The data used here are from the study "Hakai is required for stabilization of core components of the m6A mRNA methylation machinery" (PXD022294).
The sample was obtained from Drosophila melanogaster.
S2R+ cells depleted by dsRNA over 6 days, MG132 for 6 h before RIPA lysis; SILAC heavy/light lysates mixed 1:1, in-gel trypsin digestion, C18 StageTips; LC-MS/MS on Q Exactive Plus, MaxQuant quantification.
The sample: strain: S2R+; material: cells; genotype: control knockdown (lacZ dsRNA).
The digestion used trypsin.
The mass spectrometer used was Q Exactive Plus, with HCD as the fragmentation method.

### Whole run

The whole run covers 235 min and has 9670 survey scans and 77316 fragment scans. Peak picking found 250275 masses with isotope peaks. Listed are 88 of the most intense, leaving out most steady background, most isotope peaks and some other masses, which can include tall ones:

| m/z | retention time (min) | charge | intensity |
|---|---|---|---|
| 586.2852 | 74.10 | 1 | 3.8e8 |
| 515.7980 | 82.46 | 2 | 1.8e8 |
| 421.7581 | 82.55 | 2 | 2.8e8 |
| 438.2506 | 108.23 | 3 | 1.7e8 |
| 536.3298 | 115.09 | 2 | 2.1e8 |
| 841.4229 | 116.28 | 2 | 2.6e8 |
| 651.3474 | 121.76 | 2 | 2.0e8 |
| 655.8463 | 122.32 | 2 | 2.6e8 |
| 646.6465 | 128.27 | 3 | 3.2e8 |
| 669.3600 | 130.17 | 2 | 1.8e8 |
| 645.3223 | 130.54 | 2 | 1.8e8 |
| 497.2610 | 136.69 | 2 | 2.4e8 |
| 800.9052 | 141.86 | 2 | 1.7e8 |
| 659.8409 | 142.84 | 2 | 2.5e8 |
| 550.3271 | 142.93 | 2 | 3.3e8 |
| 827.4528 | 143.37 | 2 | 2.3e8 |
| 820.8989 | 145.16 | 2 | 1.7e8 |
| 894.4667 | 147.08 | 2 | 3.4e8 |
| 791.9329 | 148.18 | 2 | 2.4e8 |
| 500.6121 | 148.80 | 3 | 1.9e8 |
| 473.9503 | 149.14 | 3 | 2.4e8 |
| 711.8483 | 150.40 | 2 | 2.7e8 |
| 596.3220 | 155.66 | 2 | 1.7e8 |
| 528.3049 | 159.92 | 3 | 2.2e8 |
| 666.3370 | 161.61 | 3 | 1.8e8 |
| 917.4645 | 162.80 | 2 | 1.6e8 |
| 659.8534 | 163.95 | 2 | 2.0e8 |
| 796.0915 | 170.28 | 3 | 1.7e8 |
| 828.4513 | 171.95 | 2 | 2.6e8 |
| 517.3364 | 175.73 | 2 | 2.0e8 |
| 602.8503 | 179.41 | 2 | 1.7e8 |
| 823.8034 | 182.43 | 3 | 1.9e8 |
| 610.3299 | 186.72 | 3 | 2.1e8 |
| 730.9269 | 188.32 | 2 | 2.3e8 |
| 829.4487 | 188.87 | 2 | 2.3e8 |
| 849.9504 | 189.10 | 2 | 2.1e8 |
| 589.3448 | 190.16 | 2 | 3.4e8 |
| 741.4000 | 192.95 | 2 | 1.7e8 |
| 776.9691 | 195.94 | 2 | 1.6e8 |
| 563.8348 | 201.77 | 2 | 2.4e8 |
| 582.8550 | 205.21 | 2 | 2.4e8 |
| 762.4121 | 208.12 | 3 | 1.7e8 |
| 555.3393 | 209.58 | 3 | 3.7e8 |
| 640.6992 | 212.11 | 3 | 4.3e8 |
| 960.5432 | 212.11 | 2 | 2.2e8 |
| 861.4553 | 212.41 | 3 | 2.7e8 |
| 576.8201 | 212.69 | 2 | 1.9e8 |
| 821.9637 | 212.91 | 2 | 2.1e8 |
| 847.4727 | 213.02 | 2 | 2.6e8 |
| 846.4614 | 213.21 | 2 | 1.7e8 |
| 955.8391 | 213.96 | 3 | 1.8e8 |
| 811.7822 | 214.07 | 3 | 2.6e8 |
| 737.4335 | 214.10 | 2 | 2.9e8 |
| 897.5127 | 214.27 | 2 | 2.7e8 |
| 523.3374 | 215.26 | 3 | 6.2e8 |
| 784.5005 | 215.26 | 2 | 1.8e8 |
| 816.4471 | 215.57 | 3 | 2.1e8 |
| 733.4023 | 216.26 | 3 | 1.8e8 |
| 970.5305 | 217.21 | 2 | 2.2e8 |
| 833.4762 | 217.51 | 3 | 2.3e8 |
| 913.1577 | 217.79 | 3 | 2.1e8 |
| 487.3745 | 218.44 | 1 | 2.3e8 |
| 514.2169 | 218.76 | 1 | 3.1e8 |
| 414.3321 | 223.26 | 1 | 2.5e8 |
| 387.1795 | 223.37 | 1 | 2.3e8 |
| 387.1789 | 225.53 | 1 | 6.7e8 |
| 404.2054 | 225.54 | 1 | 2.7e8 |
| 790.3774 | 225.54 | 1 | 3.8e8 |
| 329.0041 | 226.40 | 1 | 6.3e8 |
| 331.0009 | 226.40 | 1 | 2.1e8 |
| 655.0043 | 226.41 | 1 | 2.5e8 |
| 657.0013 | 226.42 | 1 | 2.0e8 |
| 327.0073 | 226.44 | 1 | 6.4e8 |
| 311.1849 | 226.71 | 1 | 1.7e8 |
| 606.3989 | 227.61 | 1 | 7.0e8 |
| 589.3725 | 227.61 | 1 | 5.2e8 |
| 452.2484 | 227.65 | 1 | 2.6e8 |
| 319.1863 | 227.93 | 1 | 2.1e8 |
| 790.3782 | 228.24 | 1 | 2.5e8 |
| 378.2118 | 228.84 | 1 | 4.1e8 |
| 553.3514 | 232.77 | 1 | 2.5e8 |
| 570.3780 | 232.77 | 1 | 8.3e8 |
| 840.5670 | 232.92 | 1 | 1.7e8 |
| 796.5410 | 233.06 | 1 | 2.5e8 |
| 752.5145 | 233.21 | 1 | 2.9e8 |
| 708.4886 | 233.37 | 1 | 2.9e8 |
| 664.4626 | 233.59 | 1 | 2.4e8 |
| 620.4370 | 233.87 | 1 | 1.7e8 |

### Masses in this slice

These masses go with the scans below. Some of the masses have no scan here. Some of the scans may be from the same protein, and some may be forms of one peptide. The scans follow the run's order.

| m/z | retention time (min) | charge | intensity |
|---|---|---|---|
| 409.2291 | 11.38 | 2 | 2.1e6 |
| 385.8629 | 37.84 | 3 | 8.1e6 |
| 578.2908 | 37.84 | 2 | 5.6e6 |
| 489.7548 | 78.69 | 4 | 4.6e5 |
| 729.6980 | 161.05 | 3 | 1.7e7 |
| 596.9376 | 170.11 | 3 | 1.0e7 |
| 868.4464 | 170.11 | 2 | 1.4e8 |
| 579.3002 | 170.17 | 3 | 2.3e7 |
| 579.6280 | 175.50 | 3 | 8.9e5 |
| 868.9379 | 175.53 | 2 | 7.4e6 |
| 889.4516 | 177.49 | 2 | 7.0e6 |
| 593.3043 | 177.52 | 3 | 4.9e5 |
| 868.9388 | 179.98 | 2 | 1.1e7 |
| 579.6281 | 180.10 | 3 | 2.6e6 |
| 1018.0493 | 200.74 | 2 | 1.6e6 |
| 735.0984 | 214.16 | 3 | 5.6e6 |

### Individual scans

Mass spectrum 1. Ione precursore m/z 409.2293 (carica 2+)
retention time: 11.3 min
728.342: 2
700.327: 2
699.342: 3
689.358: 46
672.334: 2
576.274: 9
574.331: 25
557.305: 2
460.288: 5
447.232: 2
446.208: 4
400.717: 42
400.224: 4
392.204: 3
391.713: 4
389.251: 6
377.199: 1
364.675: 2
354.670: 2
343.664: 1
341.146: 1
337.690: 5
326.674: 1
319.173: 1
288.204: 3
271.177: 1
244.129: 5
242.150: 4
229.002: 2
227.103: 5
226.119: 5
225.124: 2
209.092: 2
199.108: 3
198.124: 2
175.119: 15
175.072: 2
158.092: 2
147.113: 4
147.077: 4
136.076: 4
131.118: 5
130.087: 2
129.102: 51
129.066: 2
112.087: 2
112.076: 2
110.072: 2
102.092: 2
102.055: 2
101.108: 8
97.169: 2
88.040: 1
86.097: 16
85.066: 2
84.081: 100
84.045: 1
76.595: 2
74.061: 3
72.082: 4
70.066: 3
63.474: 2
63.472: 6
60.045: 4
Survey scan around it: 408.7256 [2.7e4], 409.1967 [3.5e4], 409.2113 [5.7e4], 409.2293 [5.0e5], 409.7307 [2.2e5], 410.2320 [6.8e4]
Rank 1: KDNATLR
Assignment confidence: confident, 99%
Next best: -
From: Staphylococcal nuclease domain-containing protein 1 (Tudor-SN, Q9W0S7)
Interpreted peaks: 175.119 = y1, 288.204 = y2, 389.251 = y3, 460.288 = y4, 574.331 = y5, 689.358 = y6, 244.129 = b2, 158.092 = y1-NH3, 271.177 = y2-NH3, 557.305 = y5-NH3, 672.334 = y6-NH3, 226.119 = b2-H2O, 227.103 = b2-NH3, 341.146 = b3-NH3, 101.108 = a1, 400.224 = parent-H2O++, 400.717 = parent-NH3++, 74.061 = T immonium, 84.081 = K-NH3 immonium, 86.097 = L/I immonium, 88.040 = D immonium, 112.087 = R-NH3 immonium

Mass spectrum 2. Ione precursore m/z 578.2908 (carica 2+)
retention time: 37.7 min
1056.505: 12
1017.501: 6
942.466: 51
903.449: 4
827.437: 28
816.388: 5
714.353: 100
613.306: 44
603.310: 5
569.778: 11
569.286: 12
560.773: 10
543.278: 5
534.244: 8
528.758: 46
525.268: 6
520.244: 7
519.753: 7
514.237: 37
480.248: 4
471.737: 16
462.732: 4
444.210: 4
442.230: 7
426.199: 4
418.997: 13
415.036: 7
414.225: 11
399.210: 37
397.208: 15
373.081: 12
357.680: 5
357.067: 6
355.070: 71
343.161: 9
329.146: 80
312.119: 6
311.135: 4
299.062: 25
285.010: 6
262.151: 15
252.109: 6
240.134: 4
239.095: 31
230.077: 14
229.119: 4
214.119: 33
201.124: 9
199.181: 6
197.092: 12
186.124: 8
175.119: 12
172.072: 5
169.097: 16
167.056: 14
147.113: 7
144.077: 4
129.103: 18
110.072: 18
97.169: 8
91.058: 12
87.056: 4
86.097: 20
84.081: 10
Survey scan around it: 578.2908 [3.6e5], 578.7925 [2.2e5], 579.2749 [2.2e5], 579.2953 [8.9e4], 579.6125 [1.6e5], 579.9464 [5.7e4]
Rank 1: VNDLTVDHSR
Assignment confidence: confident, 99%
Next best: -
From: Staphylococcal nuclease domain-containing protein 1 (Tudor-SN, Q9W0S7)
Interpreted peaks: 175.119 = y1, 262.151 = y2, 399.210 = y3, 514.237 = y4, 613.306 = y5, 714.353 = y6, 357.680 = y6++, 827.437 = y7, 414.225 = y7++, 942.466 = y8, 471.737 = y8++, 1056.505 = y9, 528.758 = y9++, 214.119 = b2, 329.146 = b3, 442.230 = b4, 543.278 = b5, 462.732 = y8-H2O++, 519.753 = y9-H2O++, 520.244 = y9-NH3++, 197.092 = b2-NH3, 311.135 = b3-H2O, 312.119 = b3-NH3, 525.268 = b5-H2O, 186.124 = a2, 569.286 = parent-H2O++, 569.778 = parent-NH3++, 201.124 = internal-TV, 229.119 = internal-DL, 230.077 = internal-ND, 343.161 = internal-NDL, 444.210 = internal-NDLT, 86.097 = L/I immonium, 87.056 = N immonium, 110.072 = H immonium

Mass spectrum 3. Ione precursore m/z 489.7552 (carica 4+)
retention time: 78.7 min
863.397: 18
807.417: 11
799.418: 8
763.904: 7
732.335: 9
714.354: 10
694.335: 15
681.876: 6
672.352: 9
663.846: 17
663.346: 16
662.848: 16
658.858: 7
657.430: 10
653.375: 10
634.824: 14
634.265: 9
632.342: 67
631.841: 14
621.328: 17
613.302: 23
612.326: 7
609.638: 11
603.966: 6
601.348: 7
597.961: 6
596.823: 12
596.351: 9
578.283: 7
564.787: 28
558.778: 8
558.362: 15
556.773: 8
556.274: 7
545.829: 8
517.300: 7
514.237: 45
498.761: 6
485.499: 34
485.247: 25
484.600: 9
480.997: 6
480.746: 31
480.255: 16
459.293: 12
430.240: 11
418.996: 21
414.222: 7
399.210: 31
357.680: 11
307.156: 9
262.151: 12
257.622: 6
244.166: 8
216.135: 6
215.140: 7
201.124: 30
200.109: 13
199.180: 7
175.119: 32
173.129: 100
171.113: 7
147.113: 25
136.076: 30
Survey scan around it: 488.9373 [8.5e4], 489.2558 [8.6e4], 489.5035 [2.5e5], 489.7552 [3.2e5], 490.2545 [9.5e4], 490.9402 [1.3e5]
Rank 1: KDNATLRVN(+0.98)DLTVDHSR as its M+1 isotope
Assignment confidence: likely, 80%
Next best: KDN(+0.98)ATLRVNDLTVDHSR as its M+1 isotope (unlikely, 10%)
From: Staphylococcal nuclease domain-containing protein 1 (Tudor-SN, Q9W0S7)
Interpreted peaks (top candidate): 175.119 = y1, 262.151 = y2, 399.210 = y3, 200.109 = y3++, 514.237 = y4, 257.622 = y4++, 613.302 = y5, 307.156 = y5++, 714.354 = y6, 357.680 = y6++, 414.222 = y7++, 763.904 = y13++, 799.418 = y14++, 609.638 = y16+++, 564.787 = b10++, 621.328 = b11++, 498.761 = b9-NH3++, 556.274 = b10-NH3++, 612.326 = b11-H2O++, 662.848 = b12-H2O++, 216.135 = a2, 485.247 = parent-NH3++++, 485.499 = parent-NH3++++ isotope, 556.773 = b10-NH3++ isotope, 663.346 = b12-H2O++ isotope, 663.846 = b12-H2O++ 2nd isotope

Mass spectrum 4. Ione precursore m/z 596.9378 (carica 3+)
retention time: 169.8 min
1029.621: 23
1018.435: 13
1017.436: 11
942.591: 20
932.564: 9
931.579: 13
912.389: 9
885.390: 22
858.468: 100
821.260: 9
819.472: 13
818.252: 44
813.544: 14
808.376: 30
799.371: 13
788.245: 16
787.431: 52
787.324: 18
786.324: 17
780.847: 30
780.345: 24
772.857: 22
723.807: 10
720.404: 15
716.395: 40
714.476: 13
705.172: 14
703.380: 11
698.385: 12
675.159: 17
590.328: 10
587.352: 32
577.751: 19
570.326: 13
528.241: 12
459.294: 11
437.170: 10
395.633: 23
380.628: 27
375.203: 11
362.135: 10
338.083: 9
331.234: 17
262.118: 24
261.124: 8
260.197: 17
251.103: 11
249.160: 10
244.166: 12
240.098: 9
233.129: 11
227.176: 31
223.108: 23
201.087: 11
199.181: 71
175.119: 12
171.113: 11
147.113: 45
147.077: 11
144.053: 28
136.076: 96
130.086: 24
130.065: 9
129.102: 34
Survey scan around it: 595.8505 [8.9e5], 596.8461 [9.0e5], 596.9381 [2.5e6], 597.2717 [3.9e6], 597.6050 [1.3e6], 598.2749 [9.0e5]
Rank 1: SSAYDQLIAAEQQAIK and an iron(III) ion in place of three protons (+52.911 Da), position not fixed by the fragments
Assignment confidence: probable, 90%
Next best: -
From: Staphylococcal nuclease domain-containing protein 1 (Tudor-SN, Q9W0S7)
Interpreted peaks: 147.113 = y1, 260.197 = y2, 331.234 = y3, 459.294 = y4, 587.352 = y5, 716.395 = y6, 787.431 = y7, 858.468 = y8, 705.172 = b6, 818.252 = b7, 129.102 = y1-H2O, 130.086 = y1-NH3, 570.326 = y5-NH3, 698.385 = y6-H2O, 147.077 = a2, 136.076 = Y immonium

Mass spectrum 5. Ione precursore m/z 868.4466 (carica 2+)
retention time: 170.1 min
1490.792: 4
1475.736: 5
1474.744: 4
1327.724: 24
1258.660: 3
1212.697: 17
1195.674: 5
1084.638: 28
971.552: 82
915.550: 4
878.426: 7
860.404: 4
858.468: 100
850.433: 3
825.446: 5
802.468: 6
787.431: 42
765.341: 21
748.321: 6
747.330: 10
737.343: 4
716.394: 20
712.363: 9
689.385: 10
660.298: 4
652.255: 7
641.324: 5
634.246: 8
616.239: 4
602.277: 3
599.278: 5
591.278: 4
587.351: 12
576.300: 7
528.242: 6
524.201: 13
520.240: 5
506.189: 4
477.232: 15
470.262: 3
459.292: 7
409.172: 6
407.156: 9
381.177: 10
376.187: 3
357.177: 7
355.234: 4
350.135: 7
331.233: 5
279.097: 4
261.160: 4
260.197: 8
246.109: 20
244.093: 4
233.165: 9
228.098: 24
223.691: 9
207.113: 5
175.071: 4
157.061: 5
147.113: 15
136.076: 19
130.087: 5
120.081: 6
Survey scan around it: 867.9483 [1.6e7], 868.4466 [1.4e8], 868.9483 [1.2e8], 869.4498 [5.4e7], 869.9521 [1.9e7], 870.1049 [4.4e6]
Against scan 4, this peptide measures about 52.91 Da lighter. The peaks in common include that scan's y1, y2, y3, y4, y5, y6, y7 and y8. Shifted by that mass: that scan's b6 to 652.255, b7 to 765.341.
Rank 1: SSAYDQLIAAEQQAIK
Assignment confidence: confident, 99%
Next best: -
From: Staphylococcal nuclease domain-containing protein 1 (Tudor-SN, Q9W0S7)
Interpreted peaks: 147.113 = y1, 260.197 = y2, 331.233 = y3, 459.292 = y4, 587.351 = y5, 716.394 = y6, 787.431 = y7, 858.468 = y8, 971.552 = y9, 1084.638 = y10, 1212.697 = y11, 1327.724 = y12, 1490.792 = y13, 175.071 = b2, 246.109 = b3, 409.172 = b4, 524.201 = b5, 652.255 = b6, 765.341 = b7, 878.426 = b8, 130.087 = y1-NH3, 1195.674 = y11-NH3, 157.061 = b2-H2O, 228.098 = b3-H2O, 506.189 = b5-H2O, 634.246 = b6-H2O, 747.330 = b7-H2O, 748.321 = b7-NH3, 381.177 = a4, 737.343 = a7, 850.433 = a8, 244.093 = internal-DQ, 279.097 = internal-YD, 350.135 = internal-AYD, 355.234 = internal-QLI, 357.177 = internal-DQL, 407.156 = internal-YDQ, 470.262 = internal-DQLI, 520.240 = internal-YDQL, 136.076 = Y immonium

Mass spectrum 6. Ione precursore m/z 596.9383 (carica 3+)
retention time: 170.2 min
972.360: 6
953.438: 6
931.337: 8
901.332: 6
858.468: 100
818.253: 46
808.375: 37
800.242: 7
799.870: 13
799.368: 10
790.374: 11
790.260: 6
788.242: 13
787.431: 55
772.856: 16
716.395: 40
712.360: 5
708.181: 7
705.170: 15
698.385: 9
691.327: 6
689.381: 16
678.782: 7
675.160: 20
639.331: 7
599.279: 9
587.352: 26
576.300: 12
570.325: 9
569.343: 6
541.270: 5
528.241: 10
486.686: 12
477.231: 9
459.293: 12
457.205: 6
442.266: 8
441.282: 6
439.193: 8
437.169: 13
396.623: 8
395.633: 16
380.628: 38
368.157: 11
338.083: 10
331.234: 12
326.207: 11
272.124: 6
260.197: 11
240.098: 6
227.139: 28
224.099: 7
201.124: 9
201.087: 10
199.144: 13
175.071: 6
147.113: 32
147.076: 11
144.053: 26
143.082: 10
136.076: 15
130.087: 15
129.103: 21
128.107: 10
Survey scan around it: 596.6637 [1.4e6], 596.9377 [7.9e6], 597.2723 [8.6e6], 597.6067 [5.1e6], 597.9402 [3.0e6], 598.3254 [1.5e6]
Same precursor as scan 4 and at about the same time. Recurring here: scan 4's y1, y2, y3, y4, y5, y6, y7 and y8.
Rank 1: SSAYDQLIAAEQQAIK plus an iron(III) ion in place of three protons (+52.911 Da), site not determined
Assignment confidence: probable, 90%
Next best: -
From: Staphylococcal nuclease domain-containing protein 1 (Tudor-SN, Q9W0S7)
Interpreted peaks: 147.113 = y1, 260.197 = y2, 331.234 = y3, 459.293 = y4, 587.352 = y5, 716.395 = y6, 787.431 = y7, 858.468 = y8, 175.071 = b2, 705.170 = b6, 818.253 = b7, 931.337 = b8, 129.103 = y1-H2O, 130.087 = y1-NH3, 441.282 = y4-H2O, 442.266 = y4-NH3, 570.325 = y5-NH3, 698.385 = y6-H2O, 800.242 = b7-H2O, 147.076 = a2, 790.260 = a7, 143.082 = internal-AA, 201.087 = internal-AE, 272.124 = internal-AAE, 457.205 = internal-AEQQ, 136.076 = Y immonium

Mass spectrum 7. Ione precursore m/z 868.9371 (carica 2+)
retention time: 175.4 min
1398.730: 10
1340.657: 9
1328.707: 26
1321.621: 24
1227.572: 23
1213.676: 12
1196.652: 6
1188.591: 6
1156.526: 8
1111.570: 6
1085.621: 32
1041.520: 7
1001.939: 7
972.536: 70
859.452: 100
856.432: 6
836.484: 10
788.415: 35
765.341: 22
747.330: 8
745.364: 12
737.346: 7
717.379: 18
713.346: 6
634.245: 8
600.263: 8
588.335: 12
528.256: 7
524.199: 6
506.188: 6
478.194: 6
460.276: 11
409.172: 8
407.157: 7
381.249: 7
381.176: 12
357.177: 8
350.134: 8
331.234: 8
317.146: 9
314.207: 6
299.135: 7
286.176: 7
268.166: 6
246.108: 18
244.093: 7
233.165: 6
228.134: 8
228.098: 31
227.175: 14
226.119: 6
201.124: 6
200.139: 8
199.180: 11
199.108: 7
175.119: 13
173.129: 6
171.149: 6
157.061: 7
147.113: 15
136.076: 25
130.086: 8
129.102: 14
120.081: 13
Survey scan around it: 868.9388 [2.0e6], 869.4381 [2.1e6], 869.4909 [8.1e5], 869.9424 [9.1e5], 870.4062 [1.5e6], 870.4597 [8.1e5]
Relative to scan 5, the neutral mass is about 0.98 Da heavier. The peaks in common include that scan's b3, b4, b5, b7, y1 and y3. Moved by the same mass: scan 5's y4 to 460.276, y5 to 588.335, y6 to 717.379, y7 to 788.415, y8 to 859.452.
Rank 1: SSAYDQLIAAEQQ(+0.98)AIK
Assignment confidence: probable, 95%
Next best: -
From: Staphylococcal nuclease domain-containing protein 1 (Tudor-SN, Q9W0S7)
Interpreted peaks: 147.113 = y1, 331.234 = y3, 460.276 = y4, 588.335 = y5, 717.379 = y6, 788.415 = y7, 859.452 = y8, 972.536 = y9, 1085.621 = y10, 1213.676 = y11, 1328.707 = y12, 246.108 = b3, 409.172 = b4, 524.199 = b5, 765.341 = b7, 129.102 = y1-H2O, 130.086 = y1-NH3, 314.207 = y3-NH3, 1196.652 = y11-NH3, 157.061 = b2-H2O, 228.098 = b3-H2O, 506.188 = b5-H2O, 634.245 = b6-H2O, 747.330 = b7-H2O, 381.176 = a4, 737.346 = a7, 199.180 = internal-LI-CO, 227.175 = internal-LI, 244.093 = internal-DQ, 350.134 = internal-AYD, 357.177 = internal-DQL, 407.157 = internal-YDQ, 478.194 = internal-AYDQ, 136.076 = Y immonium

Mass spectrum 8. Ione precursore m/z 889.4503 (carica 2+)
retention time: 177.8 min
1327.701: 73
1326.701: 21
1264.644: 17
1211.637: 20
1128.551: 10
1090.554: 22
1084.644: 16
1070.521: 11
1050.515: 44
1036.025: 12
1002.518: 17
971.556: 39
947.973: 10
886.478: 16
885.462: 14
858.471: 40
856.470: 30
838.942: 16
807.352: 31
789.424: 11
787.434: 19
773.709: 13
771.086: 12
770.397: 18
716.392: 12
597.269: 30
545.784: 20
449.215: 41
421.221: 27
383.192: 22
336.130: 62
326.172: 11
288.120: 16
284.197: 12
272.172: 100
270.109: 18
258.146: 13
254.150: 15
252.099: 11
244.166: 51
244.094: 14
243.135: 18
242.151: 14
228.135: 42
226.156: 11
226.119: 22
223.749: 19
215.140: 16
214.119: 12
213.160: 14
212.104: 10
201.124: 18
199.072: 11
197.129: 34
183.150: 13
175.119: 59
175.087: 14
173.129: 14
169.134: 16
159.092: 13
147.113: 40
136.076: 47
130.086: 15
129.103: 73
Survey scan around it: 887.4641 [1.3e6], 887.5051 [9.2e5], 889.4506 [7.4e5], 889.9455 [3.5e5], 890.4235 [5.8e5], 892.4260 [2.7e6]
Relative to scan 5, this peptide measures about 42.01 Da heavier. Shared peaks include that scan's y1, y6, y7, y8, y9 and y10. Moved by the same mass: that scan's b3 to 288.120, b7 to 807.352.
Rank 1: (+42.01)-SSAYDQLIAAEQQAIK
Assignment confidence: probable, 85%
Next best: something else (unlikely, 15%)
From: Staphylococcal nuclease domain-containing protein 1 (Tudor-SN, Q9W0S7)
Interpreted peaks: 147.113 = y1, 716.392 = y6, 787.434 = y7, 858.471 = y8, 971.556 = y9, 1084.644 = y10, 288.120 = b3, 807.352 = b7, 129.103 = y1-H2O, 130.086 = y1-NH3, 770.397 = y7-NH3, 421.221 = y8-NH3++, 199.072 = b2-H2O, 270.109 = b3-H2O, 136.076 = Y immonium

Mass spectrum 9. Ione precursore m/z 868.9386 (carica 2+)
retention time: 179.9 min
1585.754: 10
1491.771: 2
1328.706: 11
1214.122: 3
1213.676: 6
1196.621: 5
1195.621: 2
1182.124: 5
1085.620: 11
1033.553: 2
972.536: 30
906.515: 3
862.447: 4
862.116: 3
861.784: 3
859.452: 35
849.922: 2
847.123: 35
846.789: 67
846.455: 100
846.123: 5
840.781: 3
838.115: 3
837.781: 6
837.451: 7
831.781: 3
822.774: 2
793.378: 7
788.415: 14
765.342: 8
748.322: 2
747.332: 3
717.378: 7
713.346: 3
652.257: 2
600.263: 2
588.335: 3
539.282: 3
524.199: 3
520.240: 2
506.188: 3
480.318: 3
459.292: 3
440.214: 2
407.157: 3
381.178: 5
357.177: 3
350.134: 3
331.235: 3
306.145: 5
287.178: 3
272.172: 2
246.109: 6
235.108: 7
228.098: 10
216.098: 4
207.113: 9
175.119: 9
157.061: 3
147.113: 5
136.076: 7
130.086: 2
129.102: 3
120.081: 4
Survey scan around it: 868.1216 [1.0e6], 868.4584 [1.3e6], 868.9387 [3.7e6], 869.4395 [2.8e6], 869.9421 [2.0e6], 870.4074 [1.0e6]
The same precursor as scan 7, but 4 min later. A modification may sit on another residue here, which would move the fragments between the two sites. The peaks in common include scan 7's y5, y6, y7, y8, y9, y10, y11 and y12.
Rank 1: SSAYDQLIAAEQ(+0.98)QAIK
Assignment confidence: probable, 95%
Next best: -
From: Staphylococcal nuclease domain-containing protein 1 (Tudor-SN, Q9W0S7)
Interpreted peaks: 147.113 = y1, 331.235 = y3, 459.292 = y4, 588.335 = y5, 717.378 = y6, 788.415 = y7, 859.452 = y8, 972.536 = y9, 1085.620 = y10, 1213.676 = y11, 1328.706 = y12, 1491.771 = y13, 246.109 = b3, 524.199 = b5, 652.257 = b6, 765.342 = b7, 129.102 = y1-H2O, 130.086 = y1-NH3, 157.061 = b2-H2O, 228.098 = b3-H2O, 506.188 = b5-H2O, 747.332 = b7-H2O, 748.322 = b7-NH3, 350.134 = internal-AYD, 357.177 = internal-DQL, 407.157 = internal-YDQ, 520.240 = internal-YDQL, 136.076 = Y immonium

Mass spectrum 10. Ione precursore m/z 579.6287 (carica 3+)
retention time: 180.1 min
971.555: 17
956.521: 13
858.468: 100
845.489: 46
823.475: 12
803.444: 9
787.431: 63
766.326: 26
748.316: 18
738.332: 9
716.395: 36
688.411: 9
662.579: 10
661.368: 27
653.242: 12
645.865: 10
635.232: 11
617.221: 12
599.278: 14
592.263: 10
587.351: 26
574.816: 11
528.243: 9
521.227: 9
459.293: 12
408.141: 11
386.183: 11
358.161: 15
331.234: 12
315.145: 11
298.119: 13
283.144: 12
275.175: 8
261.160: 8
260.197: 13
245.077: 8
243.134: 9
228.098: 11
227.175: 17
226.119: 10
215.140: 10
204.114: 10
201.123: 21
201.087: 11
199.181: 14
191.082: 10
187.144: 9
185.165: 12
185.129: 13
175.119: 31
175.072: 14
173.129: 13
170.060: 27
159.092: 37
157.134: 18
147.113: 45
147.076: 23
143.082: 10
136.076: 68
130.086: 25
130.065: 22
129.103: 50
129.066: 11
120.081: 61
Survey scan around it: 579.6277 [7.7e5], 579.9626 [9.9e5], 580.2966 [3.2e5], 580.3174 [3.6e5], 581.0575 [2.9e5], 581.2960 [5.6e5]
Same neutral mass as scan 9, at another charge and at about the same time. A modification may sit on another residue here, which would move the fragments between the two sites. Shared peaks include scan 9's y1, y3 and y4.
Rank 1: SSAYDQ(+0.98)LIAAEQQAIK
Assignment confidence: probable, 95%
Next best: -
From: Staphylococcal nuclease domain-containing protein 1 (Tudor-SN, Q9W0S7)
Interpreted peaks: 147.113 = y1, 260.197 = y2, 331.234 = y3, 459.293 = y4, 587.351 = y5, 716.395 = y6, 787.431 = y7, 858.468 = y8, 971.555 = y9, 175.072 = b2, 653.242 = b6, 766.326 = b7, 129.103 = y1-H2O, 130.086 = y1-NH3, 228.098 = b3-H2O, 635.232 = b6-H2O, 748.316 = b7-H2O, 147.076 = a2, 738.332 = a7, 143.082 = internal-AA, 157.134 = internal-IA-CO, 185.129 = internal-IA, 199.181 = internal-LI-CO, 201.087 = internal-AE, 215.140 = internal-Q(+0.98)L-CO, 227.175 = internal-LI, 243.134 = internal-Q(+0.98)L, 245.077 = internal-DQ(+0.98), 358.161 = internal-DQ(+0.98)L, 408.141 = internal-YDQ(+0.98), 521.227 = internal-YDQ(+0.98)L, 136.076 = Y immonium

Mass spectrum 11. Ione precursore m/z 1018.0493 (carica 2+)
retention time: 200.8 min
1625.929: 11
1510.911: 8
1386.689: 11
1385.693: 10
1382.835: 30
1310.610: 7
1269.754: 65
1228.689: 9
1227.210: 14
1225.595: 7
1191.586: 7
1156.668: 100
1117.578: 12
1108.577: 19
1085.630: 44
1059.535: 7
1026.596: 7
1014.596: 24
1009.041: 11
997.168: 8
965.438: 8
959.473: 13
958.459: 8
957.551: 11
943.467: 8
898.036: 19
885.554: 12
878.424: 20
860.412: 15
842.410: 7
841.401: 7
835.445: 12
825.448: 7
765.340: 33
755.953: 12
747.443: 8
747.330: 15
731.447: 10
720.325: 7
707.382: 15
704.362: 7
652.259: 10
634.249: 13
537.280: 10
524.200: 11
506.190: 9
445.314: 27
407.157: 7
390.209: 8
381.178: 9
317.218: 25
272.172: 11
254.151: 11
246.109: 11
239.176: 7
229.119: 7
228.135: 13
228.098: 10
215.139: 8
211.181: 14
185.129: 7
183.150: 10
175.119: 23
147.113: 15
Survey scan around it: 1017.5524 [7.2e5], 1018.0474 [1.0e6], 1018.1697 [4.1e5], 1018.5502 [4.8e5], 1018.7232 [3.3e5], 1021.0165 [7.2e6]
Rank 1: SSAYDQLIAAEQQAIKGLK as its M+1 isotope
Assignment confidence: confident, 99%
Next best: -
From: Staphylococcal nuclease domain-containing protein 1 (Tudor-SN, Q9W0S7)
Interpreted peaks: 147.113 = y1, 317.218 = y3, 445.314 = y4, 885.554 = y8, 1014.596 = y9, 1085.630 = y10, 1156.668 = y11, 1269.754 = y12, 1382.835 = y13, 1510.911 = y14, 755.953 = y14++, 1625.929 = y15, 246.109 = b3, 524.200 = b5, 652.259 = b6, 765.340 = b7, 878.424 = b8, 747.443 = y14-NH3++, 228.098 = b3-H2O, 506.190 = b5-H2O, 634.249 = b6-H2O, 747.330 = b7-H2O, 860.412 = b8-H2O, 1009.041 = parent-NH3++, 185.129 = internal-IA, 407.157 = internal-YDQ

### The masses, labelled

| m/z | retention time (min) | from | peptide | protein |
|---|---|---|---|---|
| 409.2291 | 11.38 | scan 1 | KDNATLR | Tudor-SN |
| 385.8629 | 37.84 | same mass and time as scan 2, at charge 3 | VNDLTVDHSR | Tudor-SN |
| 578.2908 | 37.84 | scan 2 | VNDLTVDHSR | Tudor-SN |
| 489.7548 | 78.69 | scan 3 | KDNATLRVN(+0.98)DLTVDHSR as its M+1 isotope (uncertain) | Tudor-SN |
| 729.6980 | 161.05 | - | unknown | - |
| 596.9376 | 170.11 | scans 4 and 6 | SSAYDQLIAAEQQAIK and an iron(III) ion in place of three protons (+52.911 Da), position not fixed by the fragments | Tudor-SN |
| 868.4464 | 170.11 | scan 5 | SSAYDQLIAAEQQAIK | Tudor-SN |
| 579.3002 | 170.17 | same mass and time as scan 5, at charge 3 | SSAYDQLIAAEQQAIK | Tudor-SN |
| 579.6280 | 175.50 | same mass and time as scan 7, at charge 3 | SSAYDQLIAAEQQ(+0.98)AIK | Tudor-SN |
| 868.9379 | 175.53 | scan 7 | SSAYDQLIAAEQQ(+0.98)AIK | Tudor-SN |
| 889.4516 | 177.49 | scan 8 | (+42.01)-SSAYDQLIAAEQQAIK | Tudor-SN |
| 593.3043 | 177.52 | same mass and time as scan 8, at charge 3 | (+42.01)-SSAYDQLIAAEQQAIK | Tudor-SN |
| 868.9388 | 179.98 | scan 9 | SSAYDQLIAAEQ(+0.98)QAIK | Tudor-SN |
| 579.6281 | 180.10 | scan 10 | SSAYDQ(+0.98)LIAAEQQAIK | Tudor-SN |
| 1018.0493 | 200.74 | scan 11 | SSAYDQLIAAEQQAIKGLK as its M+1 isotope | Tudor-SN |
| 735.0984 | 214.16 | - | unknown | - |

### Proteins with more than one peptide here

- Scans 1, 2, 3, 4, 5, 6, 7, 8, 9, 10 and 11: 5 peptides of Staphylococcal nuclease domain-containing protein 1 (Tudor-SN, Q9W0S7). These scans cover residues 482-500 and 506-522 of its 926 residues.